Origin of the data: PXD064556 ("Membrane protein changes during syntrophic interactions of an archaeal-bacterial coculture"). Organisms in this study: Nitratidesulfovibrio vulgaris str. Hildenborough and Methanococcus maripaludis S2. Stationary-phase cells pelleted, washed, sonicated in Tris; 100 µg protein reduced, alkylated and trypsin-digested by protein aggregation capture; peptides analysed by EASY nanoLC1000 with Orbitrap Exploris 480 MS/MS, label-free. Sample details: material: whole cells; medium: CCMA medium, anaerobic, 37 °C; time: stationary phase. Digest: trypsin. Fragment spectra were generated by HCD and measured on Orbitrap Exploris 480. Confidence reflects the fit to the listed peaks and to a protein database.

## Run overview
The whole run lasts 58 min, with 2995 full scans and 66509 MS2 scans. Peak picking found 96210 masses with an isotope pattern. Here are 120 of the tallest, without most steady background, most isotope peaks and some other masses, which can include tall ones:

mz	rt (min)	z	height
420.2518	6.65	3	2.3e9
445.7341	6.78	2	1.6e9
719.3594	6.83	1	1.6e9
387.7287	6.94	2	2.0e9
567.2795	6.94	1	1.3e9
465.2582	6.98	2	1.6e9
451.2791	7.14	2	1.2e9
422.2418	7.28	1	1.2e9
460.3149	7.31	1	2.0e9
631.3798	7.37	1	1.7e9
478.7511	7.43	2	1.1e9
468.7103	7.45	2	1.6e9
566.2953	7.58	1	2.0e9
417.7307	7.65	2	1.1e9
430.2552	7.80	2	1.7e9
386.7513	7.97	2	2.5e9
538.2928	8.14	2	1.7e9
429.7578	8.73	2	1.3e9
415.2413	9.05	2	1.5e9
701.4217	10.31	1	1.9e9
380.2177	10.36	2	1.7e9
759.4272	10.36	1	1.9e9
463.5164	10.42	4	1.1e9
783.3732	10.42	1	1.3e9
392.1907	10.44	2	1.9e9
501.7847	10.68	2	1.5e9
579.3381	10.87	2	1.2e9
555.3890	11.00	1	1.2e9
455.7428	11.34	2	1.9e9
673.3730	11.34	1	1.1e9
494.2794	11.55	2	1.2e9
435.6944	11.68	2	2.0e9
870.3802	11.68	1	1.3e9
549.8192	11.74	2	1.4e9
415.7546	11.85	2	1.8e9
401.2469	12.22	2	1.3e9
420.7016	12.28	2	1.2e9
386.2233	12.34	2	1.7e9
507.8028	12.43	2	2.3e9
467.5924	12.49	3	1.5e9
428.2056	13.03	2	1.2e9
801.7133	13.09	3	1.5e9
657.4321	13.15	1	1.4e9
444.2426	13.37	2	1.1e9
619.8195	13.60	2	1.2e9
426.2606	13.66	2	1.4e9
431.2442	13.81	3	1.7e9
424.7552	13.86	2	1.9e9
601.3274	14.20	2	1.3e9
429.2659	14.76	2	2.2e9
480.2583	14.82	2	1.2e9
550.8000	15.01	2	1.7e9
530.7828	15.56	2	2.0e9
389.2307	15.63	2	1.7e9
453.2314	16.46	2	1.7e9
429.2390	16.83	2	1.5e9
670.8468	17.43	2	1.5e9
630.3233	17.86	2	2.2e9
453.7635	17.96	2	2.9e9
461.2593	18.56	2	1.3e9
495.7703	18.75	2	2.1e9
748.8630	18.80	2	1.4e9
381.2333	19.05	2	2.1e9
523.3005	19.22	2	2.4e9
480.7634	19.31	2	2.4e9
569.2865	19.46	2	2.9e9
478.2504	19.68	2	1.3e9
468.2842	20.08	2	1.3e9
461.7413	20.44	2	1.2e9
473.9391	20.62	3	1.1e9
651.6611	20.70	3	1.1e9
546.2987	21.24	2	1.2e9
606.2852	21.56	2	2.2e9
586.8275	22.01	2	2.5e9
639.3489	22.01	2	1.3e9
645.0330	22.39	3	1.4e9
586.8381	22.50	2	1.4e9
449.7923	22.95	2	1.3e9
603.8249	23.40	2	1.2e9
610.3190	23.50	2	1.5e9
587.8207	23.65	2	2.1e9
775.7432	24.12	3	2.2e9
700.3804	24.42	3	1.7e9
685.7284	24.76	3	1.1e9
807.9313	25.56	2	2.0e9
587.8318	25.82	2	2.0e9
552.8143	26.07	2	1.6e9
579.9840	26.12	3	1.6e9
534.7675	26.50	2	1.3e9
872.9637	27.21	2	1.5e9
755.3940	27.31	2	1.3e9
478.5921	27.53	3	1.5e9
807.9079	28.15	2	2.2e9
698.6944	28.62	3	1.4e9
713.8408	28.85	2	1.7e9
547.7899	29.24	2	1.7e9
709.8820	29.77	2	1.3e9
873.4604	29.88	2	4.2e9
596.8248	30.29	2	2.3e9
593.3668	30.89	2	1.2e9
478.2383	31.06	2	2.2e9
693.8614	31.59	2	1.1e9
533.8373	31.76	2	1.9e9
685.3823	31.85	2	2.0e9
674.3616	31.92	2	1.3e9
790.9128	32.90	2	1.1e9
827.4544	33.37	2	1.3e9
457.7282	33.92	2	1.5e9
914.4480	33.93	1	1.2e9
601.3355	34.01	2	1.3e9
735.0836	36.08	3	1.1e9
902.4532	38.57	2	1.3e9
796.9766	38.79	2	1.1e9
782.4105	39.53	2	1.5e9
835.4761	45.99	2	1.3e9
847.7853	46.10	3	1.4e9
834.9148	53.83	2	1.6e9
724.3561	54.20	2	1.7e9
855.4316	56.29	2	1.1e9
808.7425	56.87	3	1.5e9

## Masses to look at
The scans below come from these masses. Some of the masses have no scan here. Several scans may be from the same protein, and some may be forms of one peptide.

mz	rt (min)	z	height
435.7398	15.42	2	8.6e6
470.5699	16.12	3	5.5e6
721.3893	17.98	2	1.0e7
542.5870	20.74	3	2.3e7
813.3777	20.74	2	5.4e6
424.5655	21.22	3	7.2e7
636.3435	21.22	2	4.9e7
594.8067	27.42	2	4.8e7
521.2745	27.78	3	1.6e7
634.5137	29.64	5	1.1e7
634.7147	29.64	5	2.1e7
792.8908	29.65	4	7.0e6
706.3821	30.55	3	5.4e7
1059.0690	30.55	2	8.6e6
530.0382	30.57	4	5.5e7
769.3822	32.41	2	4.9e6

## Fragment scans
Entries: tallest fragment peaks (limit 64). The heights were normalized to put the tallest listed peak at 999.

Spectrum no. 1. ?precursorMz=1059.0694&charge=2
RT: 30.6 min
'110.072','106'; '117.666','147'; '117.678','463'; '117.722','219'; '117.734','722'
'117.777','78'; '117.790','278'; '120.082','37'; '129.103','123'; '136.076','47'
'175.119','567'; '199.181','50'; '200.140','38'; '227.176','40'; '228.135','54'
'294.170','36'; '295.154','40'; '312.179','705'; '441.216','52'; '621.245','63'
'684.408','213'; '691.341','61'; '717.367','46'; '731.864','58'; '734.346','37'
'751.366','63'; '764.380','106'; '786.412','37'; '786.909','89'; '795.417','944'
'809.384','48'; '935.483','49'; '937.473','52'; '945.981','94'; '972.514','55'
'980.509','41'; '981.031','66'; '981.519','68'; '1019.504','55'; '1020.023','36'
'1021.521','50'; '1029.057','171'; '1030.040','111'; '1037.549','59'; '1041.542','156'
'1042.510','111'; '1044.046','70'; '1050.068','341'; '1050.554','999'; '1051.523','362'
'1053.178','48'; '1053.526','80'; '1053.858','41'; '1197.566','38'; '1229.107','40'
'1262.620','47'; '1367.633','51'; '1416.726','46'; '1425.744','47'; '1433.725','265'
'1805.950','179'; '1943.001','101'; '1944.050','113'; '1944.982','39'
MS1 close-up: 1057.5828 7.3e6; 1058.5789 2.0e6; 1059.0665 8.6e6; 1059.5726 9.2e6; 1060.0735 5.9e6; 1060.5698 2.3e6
Identified fragments: 110.07 -> imm. H, 120.08 -> imm. F, 136.08 -> imm. Y, 175.12 -> y1, 199.18 -> a2, 227.18 -> b2, 294.17 -> y2-H2O, 295.15 -> y2-NH3, 312.18 -> y2, 684.41 -> b6, 717.37 -> y13^2, 786.41 -> y14-H2O^2, 786.91 -> y14-NH3^2, 795.42 -> y14^2, 935.48 -> y7, 937.47 -> y17-NH3^2, 945.98 -> y17^2, 1050.07 -> precursor-H2O^2, 1050.55 -> precursor-NH3^2, 1262.62 -> y11-NH3, 1433.73 -> y13, 1805.95 -> b17, 1943.00 -> b18
Peptide matches:
- LLSVDRPGSGSILAFYEHR [fairly confident]
From: Aminotransferase, class IV (DVU_3047, Q726Q9, Nitratidesulfovibrio vulgaris)

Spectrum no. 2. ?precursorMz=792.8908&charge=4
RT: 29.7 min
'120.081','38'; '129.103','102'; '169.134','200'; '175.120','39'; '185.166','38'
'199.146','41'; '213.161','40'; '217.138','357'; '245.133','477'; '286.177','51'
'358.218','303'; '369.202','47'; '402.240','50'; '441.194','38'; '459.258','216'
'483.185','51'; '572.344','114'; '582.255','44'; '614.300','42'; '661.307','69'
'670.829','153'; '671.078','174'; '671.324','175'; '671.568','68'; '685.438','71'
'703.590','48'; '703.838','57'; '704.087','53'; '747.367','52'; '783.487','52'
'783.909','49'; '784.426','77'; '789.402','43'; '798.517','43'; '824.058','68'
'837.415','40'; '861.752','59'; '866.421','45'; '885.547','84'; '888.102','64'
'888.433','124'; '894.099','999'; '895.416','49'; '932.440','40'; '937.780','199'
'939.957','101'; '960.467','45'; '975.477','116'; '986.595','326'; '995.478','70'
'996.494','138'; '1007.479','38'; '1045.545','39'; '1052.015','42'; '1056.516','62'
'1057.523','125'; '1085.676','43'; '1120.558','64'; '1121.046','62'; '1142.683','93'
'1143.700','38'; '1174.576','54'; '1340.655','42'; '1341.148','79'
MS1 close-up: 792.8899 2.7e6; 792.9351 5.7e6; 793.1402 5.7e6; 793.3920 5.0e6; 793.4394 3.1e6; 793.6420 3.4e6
Identified fragments: 120.08 -> imm. F, 175.12 -> y1, 217.14 -> a2, 245.13 -> b2, 358.22 -> b3, 369.20 -> y3, 661.31 -> y5, 703.59 -> y24^4, 703.84 -> y24^4+i, 704.09 -> y24^4+2i, 747.37 -> y19^3, 789.40 -> y6, 824.06 -> y21^3, 861.75 -> y22^3, 894.10 -> y23^3, 937.78 -> y24^3, 975.48 -> y25^3, 995.48 -> y17^2, 1007.48 -> y8, 1052.02 -> y18^2, 1120.56 -> y19^2, 1340.66 -> y23^2, 1341.15 -> y23^2+i
Peptide matches:
- LMLMPLDDHLAHRGDGIFESMKYEHGR [confident]
From: Aminotransferase, class IV (DVU_3047, Q726Q9, Nitratidesulfovibrio vulgaris)
Likely also present: VDNNGVTSLIIGPASK (2+, m/z 792.94): 402.24 -> y4, 459.26 -> y5, 572.34 -> y6, 798.52 -> y8, 885.55 -> y9, 986.60 -> y10, 1142.68 -> y12

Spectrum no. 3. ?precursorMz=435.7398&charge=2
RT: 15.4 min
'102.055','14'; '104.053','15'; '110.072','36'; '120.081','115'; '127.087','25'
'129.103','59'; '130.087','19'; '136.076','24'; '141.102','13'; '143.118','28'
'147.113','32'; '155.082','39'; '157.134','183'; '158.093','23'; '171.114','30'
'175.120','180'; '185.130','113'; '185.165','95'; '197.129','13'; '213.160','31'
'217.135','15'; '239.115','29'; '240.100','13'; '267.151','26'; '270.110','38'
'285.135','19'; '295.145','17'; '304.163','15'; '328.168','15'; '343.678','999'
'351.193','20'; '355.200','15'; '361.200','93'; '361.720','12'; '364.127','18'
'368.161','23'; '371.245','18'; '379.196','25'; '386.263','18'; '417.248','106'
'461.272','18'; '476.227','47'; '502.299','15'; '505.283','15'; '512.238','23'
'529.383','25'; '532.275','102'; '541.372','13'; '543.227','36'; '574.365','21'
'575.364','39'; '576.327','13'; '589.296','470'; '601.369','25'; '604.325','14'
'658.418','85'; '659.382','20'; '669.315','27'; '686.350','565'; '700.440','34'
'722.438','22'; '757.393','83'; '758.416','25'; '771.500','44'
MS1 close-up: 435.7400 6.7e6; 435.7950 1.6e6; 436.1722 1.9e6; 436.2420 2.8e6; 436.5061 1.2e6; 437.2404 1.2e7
Identified fragments: 102.06 -> imm. E, 127.09 -> internal-PG-CO, 155.08 -> internal-PG, 157.13 -> a2, 158.09 -> y1-NH3, 175.12 -> y1, 185.13 -> b2, 270.11 -> internal-PGD, 304.16 -> y2, 343.68 -> y6^2, 379.20 -> y7^2, 417.25 -> y3, 512.24 -> internal-PGDLE, 532.28 -> y4, 589.30 -> y5, 686.35 -> y6, 757.39 -> y7
Peptide matches:
- IAPGDLER [confident]
From: Selenide, water dikinase (selD, Q72CF1, Nitratidesulfovibrio vulgaris)

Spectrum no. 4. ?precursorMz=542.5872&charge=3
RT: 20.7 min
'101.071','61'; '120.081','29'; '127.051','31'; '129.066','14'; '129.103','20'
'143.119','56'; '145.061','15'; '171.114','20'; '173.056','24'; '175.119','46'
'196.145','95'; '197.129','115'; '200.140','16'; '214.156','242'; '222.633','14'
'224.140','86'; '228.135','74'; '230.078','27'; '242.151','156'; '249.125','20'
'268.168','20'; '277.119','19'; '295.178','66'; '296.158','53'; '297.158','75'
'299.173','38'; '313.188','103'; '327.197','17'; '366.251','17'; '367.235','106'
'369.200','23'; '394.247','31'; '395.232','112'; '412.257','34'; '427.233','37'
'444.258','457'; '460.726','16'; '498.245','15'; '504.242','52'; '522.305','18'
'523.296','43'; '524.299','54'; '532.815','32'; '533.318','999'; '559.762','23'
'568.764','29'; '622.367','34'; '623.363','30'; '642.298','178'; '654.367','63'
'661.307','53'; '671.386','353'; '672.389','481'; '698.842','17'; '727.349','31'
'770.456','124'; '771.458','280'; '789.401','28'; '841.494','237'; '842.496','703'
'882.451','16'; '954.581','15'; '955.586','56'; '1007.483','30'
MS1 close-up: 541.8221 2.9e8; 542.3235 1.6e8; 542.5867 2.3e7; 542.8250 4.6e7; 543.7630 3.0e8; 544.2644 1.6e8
Against scan 2, this peptide measures about 1542.79 Da lighter. Shared peaks include scan 2's y1, y3, y5, y6 and y8.
Identified fragments: 120.08 -> imm. F, 145.06 -> a2, 173.06 -> b2, 175.12 -> y1, 230.08 -> b3, 369.20 -> y3, 460.73 -> y7^2, 498.25 -> y4, 504.24 -> y8^2, 559.76 -> y9-H2O^2, 568.76 -> y9^2, 642.30 -> y10^2, 661.31 -> y5, 698.84 -> y11^2, 727.35 -> y12^2, 789.40 -> y6, 1007.48 -> y8
Peptide matches:
- GDGIFESMKYEHGR [fairly confident]
From: Aminotransferase, class IV (DVU_3047, Q726Q9, Nitratidesulfovibrio vulgaris)
Likely also present: QLAVQVPTAR (2+, m/z 541.82): 242.15 -> b2, 313.19 -> b3, 412.26 -> b4, 444.26 -> y4, 671.39 -> y6, 770.46 -> y7, 841.49 -> y8, 954.58 -> y9

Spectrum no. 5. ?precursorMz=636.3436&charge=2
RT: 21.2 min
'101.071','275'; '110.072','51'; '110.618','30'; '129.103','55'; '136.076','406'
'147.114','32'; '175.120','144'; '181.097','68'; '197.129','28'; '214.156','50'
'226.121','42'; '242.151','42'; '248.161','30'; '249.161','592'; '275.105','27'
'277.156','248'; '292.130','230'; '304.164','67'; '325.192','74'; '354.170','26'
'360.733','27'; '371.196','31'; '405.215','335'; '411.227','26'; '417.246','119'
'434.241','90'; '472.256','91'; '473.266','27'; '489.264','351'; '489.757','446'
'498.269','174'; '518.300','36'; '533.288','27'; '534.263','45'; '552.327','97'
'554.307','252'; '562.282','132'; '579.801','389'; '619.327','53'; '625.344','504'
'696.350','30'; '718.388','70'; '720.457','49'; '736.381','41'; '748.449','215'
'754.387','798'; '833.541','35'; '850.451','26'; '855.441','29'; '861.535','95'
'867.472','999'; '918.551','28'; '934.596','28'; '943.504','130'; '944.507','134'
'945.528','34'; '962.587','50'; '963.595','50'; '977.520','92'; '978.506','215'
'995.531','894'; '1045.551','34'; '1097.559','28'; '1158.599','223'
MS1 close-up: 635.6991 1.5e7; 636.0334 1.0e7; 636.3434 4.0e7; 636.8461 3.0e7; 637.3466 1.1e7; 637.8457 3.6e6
Identified fragments: 101.07 -> imm. Q, 110.07 -> imm. H, 136.08 -> imm. Y, 175.12 -> y1, 214.16 -> internal-QL-CO, 242.15 -> internal-QL, 249.16 -> a2, 277.16 -> b2, 292.13 -> internal-YQ, 304.16 -> y2, 371.20 -> internal-QLE, 405.22 -> b3, 417.25 -> y3, 434.24 -> y7^2, 489.26 -> y8-H2O^2, 489.76 -> y8-NH3^2, 498.27 -> y8^2, 518.30 -> b4, 554.31 -> y4, 579.80 -> y9^2, 625.34 -> y5, 736.38 -> y6-H2O, 754.39 -> y6, 850.45 -> y7-NH3, 855.44 -> b7, 867.47 -> y7, 977.52 -> y8-H2O, 978.51 -> y8-NH3, 995.53 -> y8, 1097.56 -> b9, 1158.60 -> y9
Peptide matches:
- IYQLEAHLER [confident]
From: Aminotransferase, class IV (DVU_3047, Q726Q9, Nitratidesulfovibrio vulgaris)
Likely also present: RPQLGPVLTPQVHAYTK (3+, m/z 635.70): 147.11 -> y1, 248.16 -> y2, 411.23 -> y3, 552.33 -> b5, 619.33 -> y5, 718.39 -> y6, 748.45 -> b7, 861.54 -> b8, 943.50 -> y8, 962.59 -> b9

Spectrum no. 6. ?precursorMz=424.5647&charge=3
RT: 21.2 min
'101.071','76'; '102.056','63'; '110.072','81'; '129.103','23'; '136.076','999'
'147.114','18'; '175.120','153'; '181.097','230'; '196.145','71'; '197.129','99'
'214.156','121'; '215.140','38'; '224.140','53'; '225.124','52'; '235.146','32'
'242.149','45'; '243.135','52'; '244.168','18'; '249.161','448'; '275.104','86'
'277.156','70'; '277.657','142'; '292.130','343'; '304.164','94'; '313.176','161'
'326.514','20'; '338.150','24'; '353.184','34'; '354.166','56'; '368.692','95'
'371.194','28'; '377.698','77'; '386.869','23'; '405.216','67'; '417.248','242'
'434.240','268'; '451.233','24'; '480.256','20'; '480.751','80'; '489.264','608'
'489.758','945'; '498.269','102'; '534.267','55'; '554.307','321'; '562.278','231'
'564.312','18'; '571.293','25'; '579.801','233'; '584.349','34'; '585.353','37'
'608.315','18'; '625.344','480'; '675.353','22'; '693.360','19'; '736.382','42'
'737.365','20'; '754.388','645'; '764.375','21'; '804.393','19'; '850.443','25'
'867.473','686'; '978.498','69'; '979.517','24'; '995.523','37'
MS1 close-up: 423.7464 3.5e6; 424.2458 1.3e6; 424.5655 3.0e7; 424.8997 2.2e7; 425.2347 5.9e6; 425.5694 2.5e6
The same neutral mass as scan 5, in a different charge state and at about the same time. The peaks in common include scan 5's y4, y5, y6, y7, y7^2, y8, y8^2 and y9^2.
Identified fragments: 101.07 -> imm. Q, 102.06 -> imm. E, 110.07 -> imm. H, 136.08 -> imm. Y, 175.12 -> y1, 214.16 -> internal-QL-CO, 215.14 -> internal-LE-CO, 225.12 -> internal-LE-H2O, 242.15 -> internal-QL, 243.14 -> internal-LE, 249.16 -> a2, 277.16 -> b2, 277.66 -> y4^2, 292.13 -> internal-YQ, 304.16 -> y2, 313.18 -> y5^2, 338.15 -> internal-EAH, 353.18 -> internal-QLE-H2O, 368.69 -> y6-H2O^2, 371.19 -> internal-QLE, 377.70 -> y6^2, 386.87 -> y9^3, 405.22 -> b3, 417.25 -> y3, 434.24 -> y7^2, 451.23 -> internal-LEAH, 489.26 -> y8-H2O^2, 489.76 -> y8-NH3^2, 498.27 -> y8^2, 554.31 -> y4, 571.29 -> y9-NH3^2, 579.80 -> y9^2, 608.32 -> y5-NH3, 625.34 -> y5, 736.38 -> y6-H2O, 737.37 -> y6-NH3, 754.39 -> y6, 850.44 -> y7-NH3, 867.47 -> y7, 978.50 -> y8-NH3, 995.52 -> y8
Peptide matches:
- IYQLEAHLER [confident]
From: Aminotransferase, class IV (DVU_3047, Q726Q9, Nitratidesulfovibrio vulgaris)

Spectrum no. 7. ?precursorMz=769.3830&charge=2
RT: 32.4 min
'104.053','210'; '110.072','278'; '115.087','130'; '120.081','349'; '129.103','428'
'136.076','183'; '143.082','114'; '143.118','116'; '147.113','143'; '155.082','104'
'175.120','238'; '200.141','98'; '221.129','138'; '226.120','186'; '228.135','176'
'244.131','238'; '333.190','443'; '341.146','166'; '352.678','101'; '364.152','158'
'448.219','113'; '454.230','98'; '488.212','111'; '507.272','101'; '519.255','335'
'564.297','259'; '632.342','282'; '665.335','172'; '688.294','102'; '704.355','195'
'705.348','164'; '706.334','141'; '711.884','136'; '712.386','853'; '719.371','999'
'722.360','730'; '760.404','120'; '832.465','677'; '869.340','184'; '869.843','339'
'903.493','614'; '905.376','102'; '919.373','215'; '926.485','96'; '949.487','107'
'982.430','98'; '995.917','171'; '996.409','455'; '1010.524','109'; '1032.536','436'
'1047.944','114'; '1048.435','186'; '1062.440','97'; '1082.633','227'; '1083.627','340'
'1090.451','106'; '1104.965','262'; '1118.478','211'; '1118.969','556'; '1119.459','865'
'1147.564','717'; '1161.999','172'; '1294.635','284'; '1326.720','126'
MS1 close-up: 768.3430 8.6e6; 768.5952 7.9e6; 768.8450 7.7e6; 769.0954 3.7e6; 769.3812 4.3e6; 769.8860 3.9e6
Identified fragments: nothing assigned
Peptide matches: unassigned

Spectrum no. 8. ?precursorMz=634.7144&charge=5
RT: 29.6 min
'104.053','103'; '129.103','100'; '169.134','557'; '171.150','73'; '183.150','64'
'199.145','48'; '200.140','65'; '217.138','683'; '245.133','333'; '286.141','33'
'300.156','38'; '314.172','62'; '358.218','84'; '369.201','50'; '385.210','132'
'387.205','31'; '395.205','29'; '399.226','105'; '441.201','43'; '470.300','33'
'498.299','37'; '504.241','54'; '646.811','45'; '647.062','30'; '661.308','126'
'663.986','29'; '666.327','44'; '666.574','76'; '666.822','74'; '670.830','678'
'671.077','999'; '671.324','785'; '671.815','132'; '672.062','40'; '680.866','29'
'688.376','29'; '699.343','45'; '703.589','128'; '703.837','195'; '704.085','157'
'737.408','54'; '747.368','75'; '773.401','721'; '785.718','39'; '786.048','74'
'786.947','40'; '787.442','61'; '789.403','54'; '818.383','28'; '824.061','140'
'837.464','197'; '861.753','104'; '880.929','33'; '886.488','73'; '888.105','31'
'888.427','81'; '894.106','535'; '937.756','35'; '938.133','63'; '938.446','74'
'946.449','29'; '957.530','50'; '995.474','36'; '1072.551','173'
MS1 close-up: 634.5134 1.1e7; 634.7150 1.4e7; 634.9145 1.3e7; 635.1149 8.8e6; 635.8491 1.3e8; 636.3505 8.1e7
Identified fragments: 104.05 -> imm. M, 217.14 -> a2, 245.13 -> b2, 286.14 -> internal-DGI, 358.22 -> b3, 369.20 -> y3, 395.21 -> y6^2, 441.20 -> internal-PLDD, 504.24 -> y8^2, 661.31 -> y5, 663.99 -> y17^3, 747.37 -> y19^3, 785.72 -> y20^3, 786.05 -> y20^3+i, 789.40 -> y6, 861.75 -> y22^3, 894.11 -> y23^3, 995.47 -> y17^2
Peptide matches:
- LMLMPLDDHLAHRGDGIFESMKYEHGR at M+1 [fairly confident]
From: Aminotransferase, class IV (DVU_3047, Q726Q9, Nitratidesulfovibrio vulgaris)

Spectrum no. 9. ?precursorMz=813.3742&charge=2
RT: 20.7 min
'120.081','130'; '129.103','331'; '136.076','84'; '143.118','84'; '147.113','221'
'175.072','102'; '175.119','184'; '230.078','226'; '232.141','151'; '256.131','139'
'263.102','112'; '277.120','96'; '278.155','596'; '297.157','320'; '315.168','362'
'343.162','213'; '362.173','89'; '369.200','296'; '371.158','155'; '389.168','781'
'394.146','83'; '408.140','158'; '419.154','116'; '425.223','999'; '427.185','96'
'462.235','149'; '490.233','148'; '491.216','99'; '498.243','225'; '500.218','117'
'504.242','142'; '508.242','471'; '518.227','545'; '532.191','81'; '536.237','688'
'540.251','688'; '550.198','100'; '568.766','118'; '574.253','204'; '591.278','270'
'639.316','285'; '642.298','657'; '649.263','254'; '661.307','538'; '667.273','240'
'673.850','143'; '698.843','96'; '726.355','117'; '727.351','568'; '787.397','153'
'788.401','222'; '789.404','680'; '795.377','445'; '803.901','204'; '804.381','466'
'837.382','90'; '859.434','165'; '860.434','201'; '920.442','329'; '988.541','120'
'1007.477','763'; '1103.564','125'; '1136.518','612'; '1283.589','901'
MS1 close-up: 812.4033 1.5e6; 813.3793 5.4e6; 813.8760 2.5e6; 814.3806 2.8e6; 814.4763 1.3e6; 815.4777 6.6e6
Same neutral mass as scan 4, in a different charge state and at about the same time. Recurring here: scan 4's y5, y6, y8, y8^2, y9^2, y10^2, y11^2 and y12^2.
Identified fragments: 120.08 -> imm. F, 136.08 -> imm. Y, 175.12 -> y1, 230.08 -> b3, 232.14 -> y2, 277.12 -> internal-FE, 315.17 -> a4, 343.16 -> b4, 369.20 -> y3, 462.24 -> a5, 490.23 -> b5, 498.24 -> y4, 504.24 -> y8^2, 568.77 -> y9^2, 642.30 -> y10^2, 661.31 -> y5, 698.84 -> y11^2, 727.35 -> y12^2, 789.40 -> y6, 920.44 -> y7, 1007.48 -> y8, 1136.52 -> y9, 1283.59 -> y10
Peptide matches:
- GDGIFESMKYEHGR [confident]
From: Aminotransferase, class IV (DVU_3047, Q726Q9, Nitratidesulfovibrio vulgaris)

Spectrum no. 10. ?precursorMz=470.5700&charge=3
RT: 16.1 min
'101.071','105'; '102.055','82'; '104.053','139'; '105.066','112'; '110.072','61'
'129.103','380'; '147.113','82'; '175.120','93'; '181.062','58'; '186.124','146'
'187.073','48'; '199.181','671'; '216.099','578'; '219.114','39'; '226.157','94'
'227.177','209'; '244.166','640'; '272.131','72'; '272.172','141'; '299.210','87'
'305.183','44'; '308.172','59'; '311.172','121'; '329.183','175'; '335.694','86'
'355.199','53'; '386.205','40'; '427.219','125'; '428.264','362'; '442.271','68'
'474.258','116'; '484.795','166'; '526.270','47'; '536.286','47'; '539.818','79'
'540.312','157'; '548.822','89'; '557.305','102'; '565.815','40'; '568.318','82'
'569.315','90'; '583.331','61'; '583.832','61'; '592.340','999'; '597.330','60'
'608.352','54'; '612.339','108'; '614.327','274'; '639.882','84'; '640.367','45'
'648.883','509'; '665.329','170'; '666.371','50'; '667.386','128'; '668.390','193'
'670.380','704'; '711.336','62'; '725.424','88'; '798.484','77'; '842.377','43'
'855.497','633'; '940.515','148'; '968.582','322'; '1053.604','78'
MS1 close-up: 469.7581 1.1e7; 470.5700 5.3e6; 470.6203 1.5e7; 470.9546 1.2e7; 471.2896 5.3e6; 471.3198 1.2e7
Identified fragments: 102.06 -> imm. E, 104.05 -> imm. M, 110.07 -> imm. H, 175.12 -> y1, 186.12 -> y3^2, 272.17 -> y2, 308.17 -> b3, 428.26 -> y4, 536.29 -> b5, 557.31 -> y5, 614.33 -> y6, 665.33 -> b6
Peptide matches:
- IGHVEEMGEGVPR [fairly confident]
From: Selenide, water dikinase (selD, Q72CF1, Nitratidesulfovibrio vulgaris)
Likely also present: ILSQIGKPVTEPK (3+, m/z 470.62): 147.11 -> y1, 227.18 -> b2, 244.17 -> y2, 474.26 -> y4, 670.38 -> y6, 855.50 -> y8, 968.58 -> y9

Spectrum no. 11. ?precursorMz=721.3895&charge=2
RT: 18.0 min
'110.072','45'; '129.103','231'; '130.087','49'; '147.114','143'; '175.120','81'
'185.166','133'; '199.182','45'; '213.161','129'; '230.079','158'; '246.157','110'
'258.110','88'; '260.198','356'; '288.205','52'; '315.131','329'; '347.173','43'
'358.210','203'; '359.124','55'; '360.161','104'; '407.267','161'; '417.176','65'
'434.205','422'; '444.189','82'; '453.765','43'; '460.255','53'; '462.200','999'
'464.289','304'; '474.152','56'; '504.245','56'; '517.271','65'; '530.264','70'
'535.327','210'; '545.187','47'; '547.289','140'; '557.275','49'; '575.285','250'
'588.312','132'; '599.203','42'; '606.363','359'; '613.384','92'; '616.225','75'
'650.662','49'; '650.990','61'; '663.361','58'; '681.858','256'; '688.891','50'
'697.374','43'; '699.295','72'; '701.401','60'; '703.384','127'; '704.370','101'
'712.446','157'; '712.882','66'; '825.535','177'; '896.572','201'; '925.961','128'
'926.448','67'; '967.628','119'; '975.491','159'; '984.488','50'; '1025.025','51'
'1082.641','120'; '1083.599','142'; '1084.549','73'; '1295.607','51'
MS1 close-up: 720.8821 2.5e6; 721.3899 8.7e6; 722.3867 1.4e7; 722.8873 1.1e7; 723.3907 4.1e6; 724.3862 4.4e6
Identified fragments: 129.10 -> y1-H2O, 130.09 -> y1-NH3, 147.11 -> y1, 230.08 -> b2, 358.21 -> y4, 359.12 -> b3, 474.15 -> b4, 545.19 -> b5, 599.20 -> b6-NH3, 613.38 -> y6, 616.23 -> b6, 663.36 -> y13^2, 712.45 -> y7, 825.54 -> y8, 896.57 -> y9, 984.49 -> b9, 1082.64 -> y11
Peptide matches:
- DNEDAAIVRVPGGK at M+1 [fairly confident]
From: Selenide, water dikinase (selD, Q72CF1, Nitratidesulfovibrio vulgaris)

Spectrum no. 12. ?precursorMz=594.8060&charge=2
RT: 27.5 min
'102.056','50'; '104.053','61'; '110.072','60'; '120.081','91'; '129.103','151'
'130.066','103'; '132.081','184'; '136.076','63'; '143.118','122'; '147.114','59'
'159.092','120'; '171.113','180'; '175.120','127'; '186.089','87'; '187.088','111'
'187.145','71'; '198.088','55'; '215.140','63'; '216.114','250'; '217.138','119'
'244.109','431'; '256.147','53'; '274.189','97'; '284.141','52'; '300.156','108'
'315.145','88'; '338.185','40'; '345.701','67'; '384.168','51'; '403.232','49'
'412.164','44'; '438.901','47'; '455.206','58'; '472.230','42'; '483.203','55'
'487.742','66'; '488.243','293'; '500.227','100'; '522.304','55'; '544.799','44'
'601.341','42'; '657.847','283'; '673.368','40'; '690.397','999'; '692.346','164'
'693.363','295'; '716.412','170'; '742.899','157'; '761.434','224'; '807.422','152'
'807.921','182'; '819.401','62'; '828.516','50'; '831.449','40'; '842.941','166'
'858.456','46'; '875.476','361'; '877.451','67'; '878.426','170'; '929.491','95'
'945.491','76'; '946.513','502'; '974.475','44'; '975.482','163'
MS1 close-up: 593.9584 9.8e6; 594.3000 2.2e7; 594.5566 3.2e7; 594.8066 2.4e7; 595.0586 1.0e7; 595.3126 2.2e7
Identified fragments: nothing assigned
Peptide matches: unknown

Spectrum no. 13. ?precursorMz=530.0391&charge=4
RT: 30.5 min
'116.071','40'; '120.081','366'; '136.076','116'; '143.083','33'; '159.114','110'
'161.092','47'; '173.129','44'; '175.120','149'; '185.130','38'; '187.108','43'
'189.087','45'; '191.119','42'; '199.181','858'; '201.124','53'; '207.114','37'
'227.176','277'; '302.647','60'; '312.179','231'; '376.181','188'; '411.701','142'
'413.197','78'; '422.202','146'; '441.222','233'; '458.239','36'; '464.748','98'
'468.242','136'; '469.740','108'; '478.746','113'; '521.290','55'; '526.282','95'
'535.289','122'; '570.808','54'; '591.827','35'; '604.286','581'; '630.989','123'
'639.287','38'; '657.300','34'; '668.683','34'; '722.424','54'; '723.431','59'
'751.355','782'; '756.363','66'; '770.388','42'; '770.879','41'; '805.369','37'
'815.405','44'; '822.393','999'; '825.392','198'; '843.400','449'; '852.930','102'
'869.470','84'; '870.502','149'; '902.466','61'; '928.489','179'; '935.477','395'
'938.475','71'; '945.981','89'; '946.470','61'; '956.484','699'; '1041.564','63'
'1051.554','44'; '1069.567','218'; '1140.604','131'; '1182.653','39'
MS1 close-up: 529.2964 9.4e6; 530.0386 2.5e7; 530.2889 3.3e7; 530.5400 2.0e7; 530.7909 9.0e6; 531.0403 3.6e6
Same neutral mass as scan 1, at another charge and at about the same time. The peaks in common include that scan's b2, y1, y2, y7 and y17^2.
Identified fragments: 120.08 -> imm. F, 136.08 -> imm. Y, 159.11 -> internal-SV-CO, 173.13 -> internal-LS-CO, 175.12 -> y1, 185.13 -> internal-LA, 187.11 -> internal-SV, 199.18 -> a2, 201.12 -> internal-LS, 227.18 -> b2, 302.65 -> y4^2, 312.18 -> y2, 376.18 -> y5^2, 411.70 -> y6^2, 441.22 -> y3, 458.24 -> internal-SVDR, 468.24 -> y7^2, 526.28 -> b11-H2O^2, 535.29 -> b11^2, 591.83 -> b12^2, 604.29 -> y4, 630.99 -> y17^3, 668.68 -> y18^3, 751.36 -> y5, 805.37 -> y6-NH3, 822.39 -> y6, 852.93 -> y15^2, 902.47 -> y16^2, 935.48 -> y7, 945.98 -> y17^2, 1051.55 -> b11-H2O, 1069.57 -> b11, 1182.65 -> b12
Peptide matches:
- LLSVDRPGSGSILAFYEHR [confident]
From: Aminotransferase, class IV (DVU_3047, Q726Q9, Nitratidesulfovibrio vulgaris)

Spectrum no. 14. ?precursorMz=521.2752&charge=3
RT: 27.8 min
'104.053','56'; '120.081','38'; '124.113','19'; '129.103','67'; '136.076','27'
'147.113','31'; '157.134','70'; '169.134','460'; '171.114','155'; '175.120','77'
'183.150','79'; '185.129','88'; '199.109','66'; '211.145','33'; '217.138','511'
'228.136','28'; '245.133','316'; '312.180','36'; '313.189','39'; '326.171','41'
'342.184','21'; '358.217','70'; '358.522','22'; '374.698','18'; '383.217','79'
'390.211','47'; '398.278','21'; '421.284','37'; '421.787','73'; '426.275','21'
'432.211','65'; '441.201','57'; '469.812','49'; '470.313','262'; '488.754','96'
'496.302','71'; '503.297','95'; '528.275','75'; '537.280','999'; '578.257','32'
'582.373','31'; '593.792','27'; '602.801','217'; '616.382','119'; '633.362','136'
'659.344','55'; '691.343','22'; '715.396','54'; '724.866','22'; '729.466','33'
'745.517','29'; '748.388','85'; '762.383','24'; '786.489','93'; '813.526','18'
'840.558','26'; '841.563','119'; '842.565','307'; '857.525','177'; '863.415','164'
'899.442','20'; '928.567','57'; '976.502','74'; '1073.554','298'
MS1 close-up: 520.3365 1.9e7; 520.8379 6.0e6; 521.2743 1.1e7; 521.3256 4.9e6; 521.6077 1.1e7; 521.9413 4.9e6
Relative to scan 2, the neutral mass is about 1606.73 Da lighter. The peaks in common include that scan's b2, b3 and y1. Moved by the same mass, divided by the ion's charge: scan 2's y23^2 to 537.28 (y9^2 here).
Identified fragments: 104.05 -> imm. M, 157.13 -> internal-LA-CO, 175.12 -> y1, 183.15 -> internal-PL-CO, 185.13 -> internal-LA, 211.15 -> internal-PL, 217.14 -> a2, 245.13 -> b2, 312.18 -> y2, 326.17 -> internal-PLD, 342.18 -> internal-LMP, 358.22 -> b3, 374.70 -> y6^2, 383.22 -> y3, 432.21 -> y7^2, 441.20 -> internal-PLDD, 488.75 -> y8^2, 496.30 -> y4, 528.28 -> y9-H2O^2, 537.28 -> y9^2, 578.26 -> internal-PLDDH, 593.79 -> y10-H2O^2, 602.80 -> y10^2, 633.36 -> y5, 659.34 -> y11^2, 691.34 -> internal-PLDDHL, 724.87 -> y12^2, 748.39 -> y6, 863.42 -> y7, 976.50 -> y8, 1073.55 -> y9
Peptide matches:
- LMLMPLDDHLAHR [confident]
From: Aminotransferase, class IV (DVU_3047, Q726Q9, Nitratidesulfovibrio vulgaris)

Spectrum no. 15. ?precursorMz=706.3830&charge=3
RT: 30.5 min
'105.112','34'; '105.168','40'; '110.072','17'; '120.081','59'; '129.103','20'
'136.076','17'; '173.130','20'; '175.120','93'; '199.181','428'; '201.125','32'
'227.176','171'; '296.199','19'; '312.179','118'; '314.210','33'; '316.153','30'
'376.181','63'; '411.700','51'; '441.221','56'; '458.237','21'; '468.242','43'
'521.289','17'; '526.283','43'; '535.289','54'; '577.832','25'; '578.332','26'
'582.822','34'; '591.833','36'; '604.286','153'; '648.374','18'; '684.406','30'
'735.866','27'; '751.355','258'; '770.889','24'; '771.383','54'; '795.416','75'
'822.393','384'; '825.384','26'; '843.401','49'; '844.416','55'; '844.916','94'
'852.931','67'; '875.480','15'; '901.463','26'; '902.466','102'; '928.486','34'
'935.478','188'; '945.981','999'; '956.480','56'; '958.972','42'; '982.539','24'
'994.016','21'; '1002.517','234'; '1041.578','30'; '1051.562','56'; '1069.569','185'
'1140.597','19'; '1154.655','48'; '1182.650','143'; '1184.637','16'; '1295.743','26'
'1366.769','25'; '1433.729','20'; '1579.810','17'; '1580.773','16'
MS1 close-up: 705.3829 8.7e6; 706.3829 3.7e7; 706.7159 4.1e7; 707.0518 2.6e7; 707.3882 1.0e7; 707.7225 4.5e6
The same neutral mass as scan 13, in a different charge state and at about the same time. Shared peaks include scan 13's y5^2, y6, y6^2, y7, y7^2, y15^2, y16^2 and y17^2.
Identified fragments: 110.07 -> imm. H, 120.08 -> imm. F, 136.08 -> imm. Y, 173.13 -> internal-LS-CO, 175.12 -> y1, 199.18 -> a2, 201.13 -> internal-LS, 227.18 -> b2, 296.20 -> b3-H2O, 312.18 -> y2, 314.21 -> b3, 376.18 -> y5^2, 411.70 -> y6^2, 441.22 -> y3, 458.24 -> internal-SVDR, 468.24 -> y7^2, 526.28 -> b11-H2O^2, 535.29 -> b11^2, 582.82 -> b12-H2O^2, 591.83 -> b12^2, 604.29 -> y4, 648.37 -> b13^2, 684.41 -> b6, 751.36 -> y5, 795.42 -> y14^2, 822.39 -> y6, 844.42 -> y15-NH3^2, 844.92 -> y15-NH3^2+i, 852.93 -> y15^2, 902.47 -> y16^2, 935.48 -> y7, 945.98 -> y17^2, 982.54 -> b10, 994.02 -> y18-NH3^2, 1002.52 -> y18^2, 1041.58 -> a11, 1051.56 -> b11-H2O, 1069.57 -> b11, 1154.66 -> a12, 1182.65 -> b12, 1295.74 -> b13, 1366.77 -> b14, 1433.73 -> y13
Peptide matches:
- LLSVDRPGSGSILAFYEHR [confident]
From: Aminotransferase, class IV (DVU_3047, Q726Q9, Nitratidesulfovibrio vulgaris)

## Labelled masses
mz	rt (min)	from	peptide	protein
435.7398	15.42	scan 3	IAPGDLER	selD
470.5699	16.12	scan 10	IGHVEEMGEGVPR	selD
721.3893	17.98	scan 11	DNEDAAIVRVPGGK at M+1	selD
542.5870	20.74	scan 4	GDGIFESMKYEHGR	Aminotransferase, class IV (Q726Q9)
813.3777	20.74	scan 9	GDGIFESMKYEHGR	Aminotransferase, class IV (Q726Q9)
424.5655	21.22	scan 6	IYQLEAHLER	Aminotransferase, class IV (Q726Q9)
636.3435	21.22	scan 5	IYQLEAHLER	Aminotransferase, class IV (Q726Q9)
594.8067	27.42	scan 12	unknown	-
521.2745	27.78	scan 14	LMLMPLDDHLAHR	Aminotransferase, class IV (Q726Q9)
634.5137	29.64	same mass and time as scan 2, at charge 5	LMLMPLDDHLAHRGDGIFESMKYEHGR	Aminotransferase, class IV (Q726Q9)
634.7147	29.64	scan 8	LMLMPLDDHLAHRGDGIFESMKYEHGR at M+1	Aminotransferase, class IV (Q726Q9)
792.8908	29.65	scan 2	LMLMPLDDHLAHRGDGIFESMKYEHGR	Aminotransferase, class IV (Q726Q9)
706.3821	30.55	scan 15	LLSVDRPGSGSILAFYEHR	Aminotransferase, class IV (Q726Q9)
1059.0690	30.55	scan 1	LLSVDRPGSGSILAFYEHR	Aminotransferase, class IV (Q726Q9)
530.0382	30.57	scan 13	LLSVDRPGSGSILAFYEHR	Aminotransferase, class IV (Q726Q9)
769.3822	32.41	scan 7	unknown	-

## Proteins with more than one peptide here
- Scans 1, 2, 4, 5, 6, 8, 9, 13, 14 and 15: 5 peptides of Aminotransferase, class IV (DVU_3047, Q726Q9, Nitratidesulfovibrio vulgaris). These scans cover residues 14-32 and 42-78 of its 315 residues.
- Scans 3, 10 and 11: 3 peptides of Selenide, water dikinase (selD, Q72CF1, Nitratidesulfovibrio vulgaris). These scans cover residues 19-26, 47-60 and 334-346 of its 351 residues.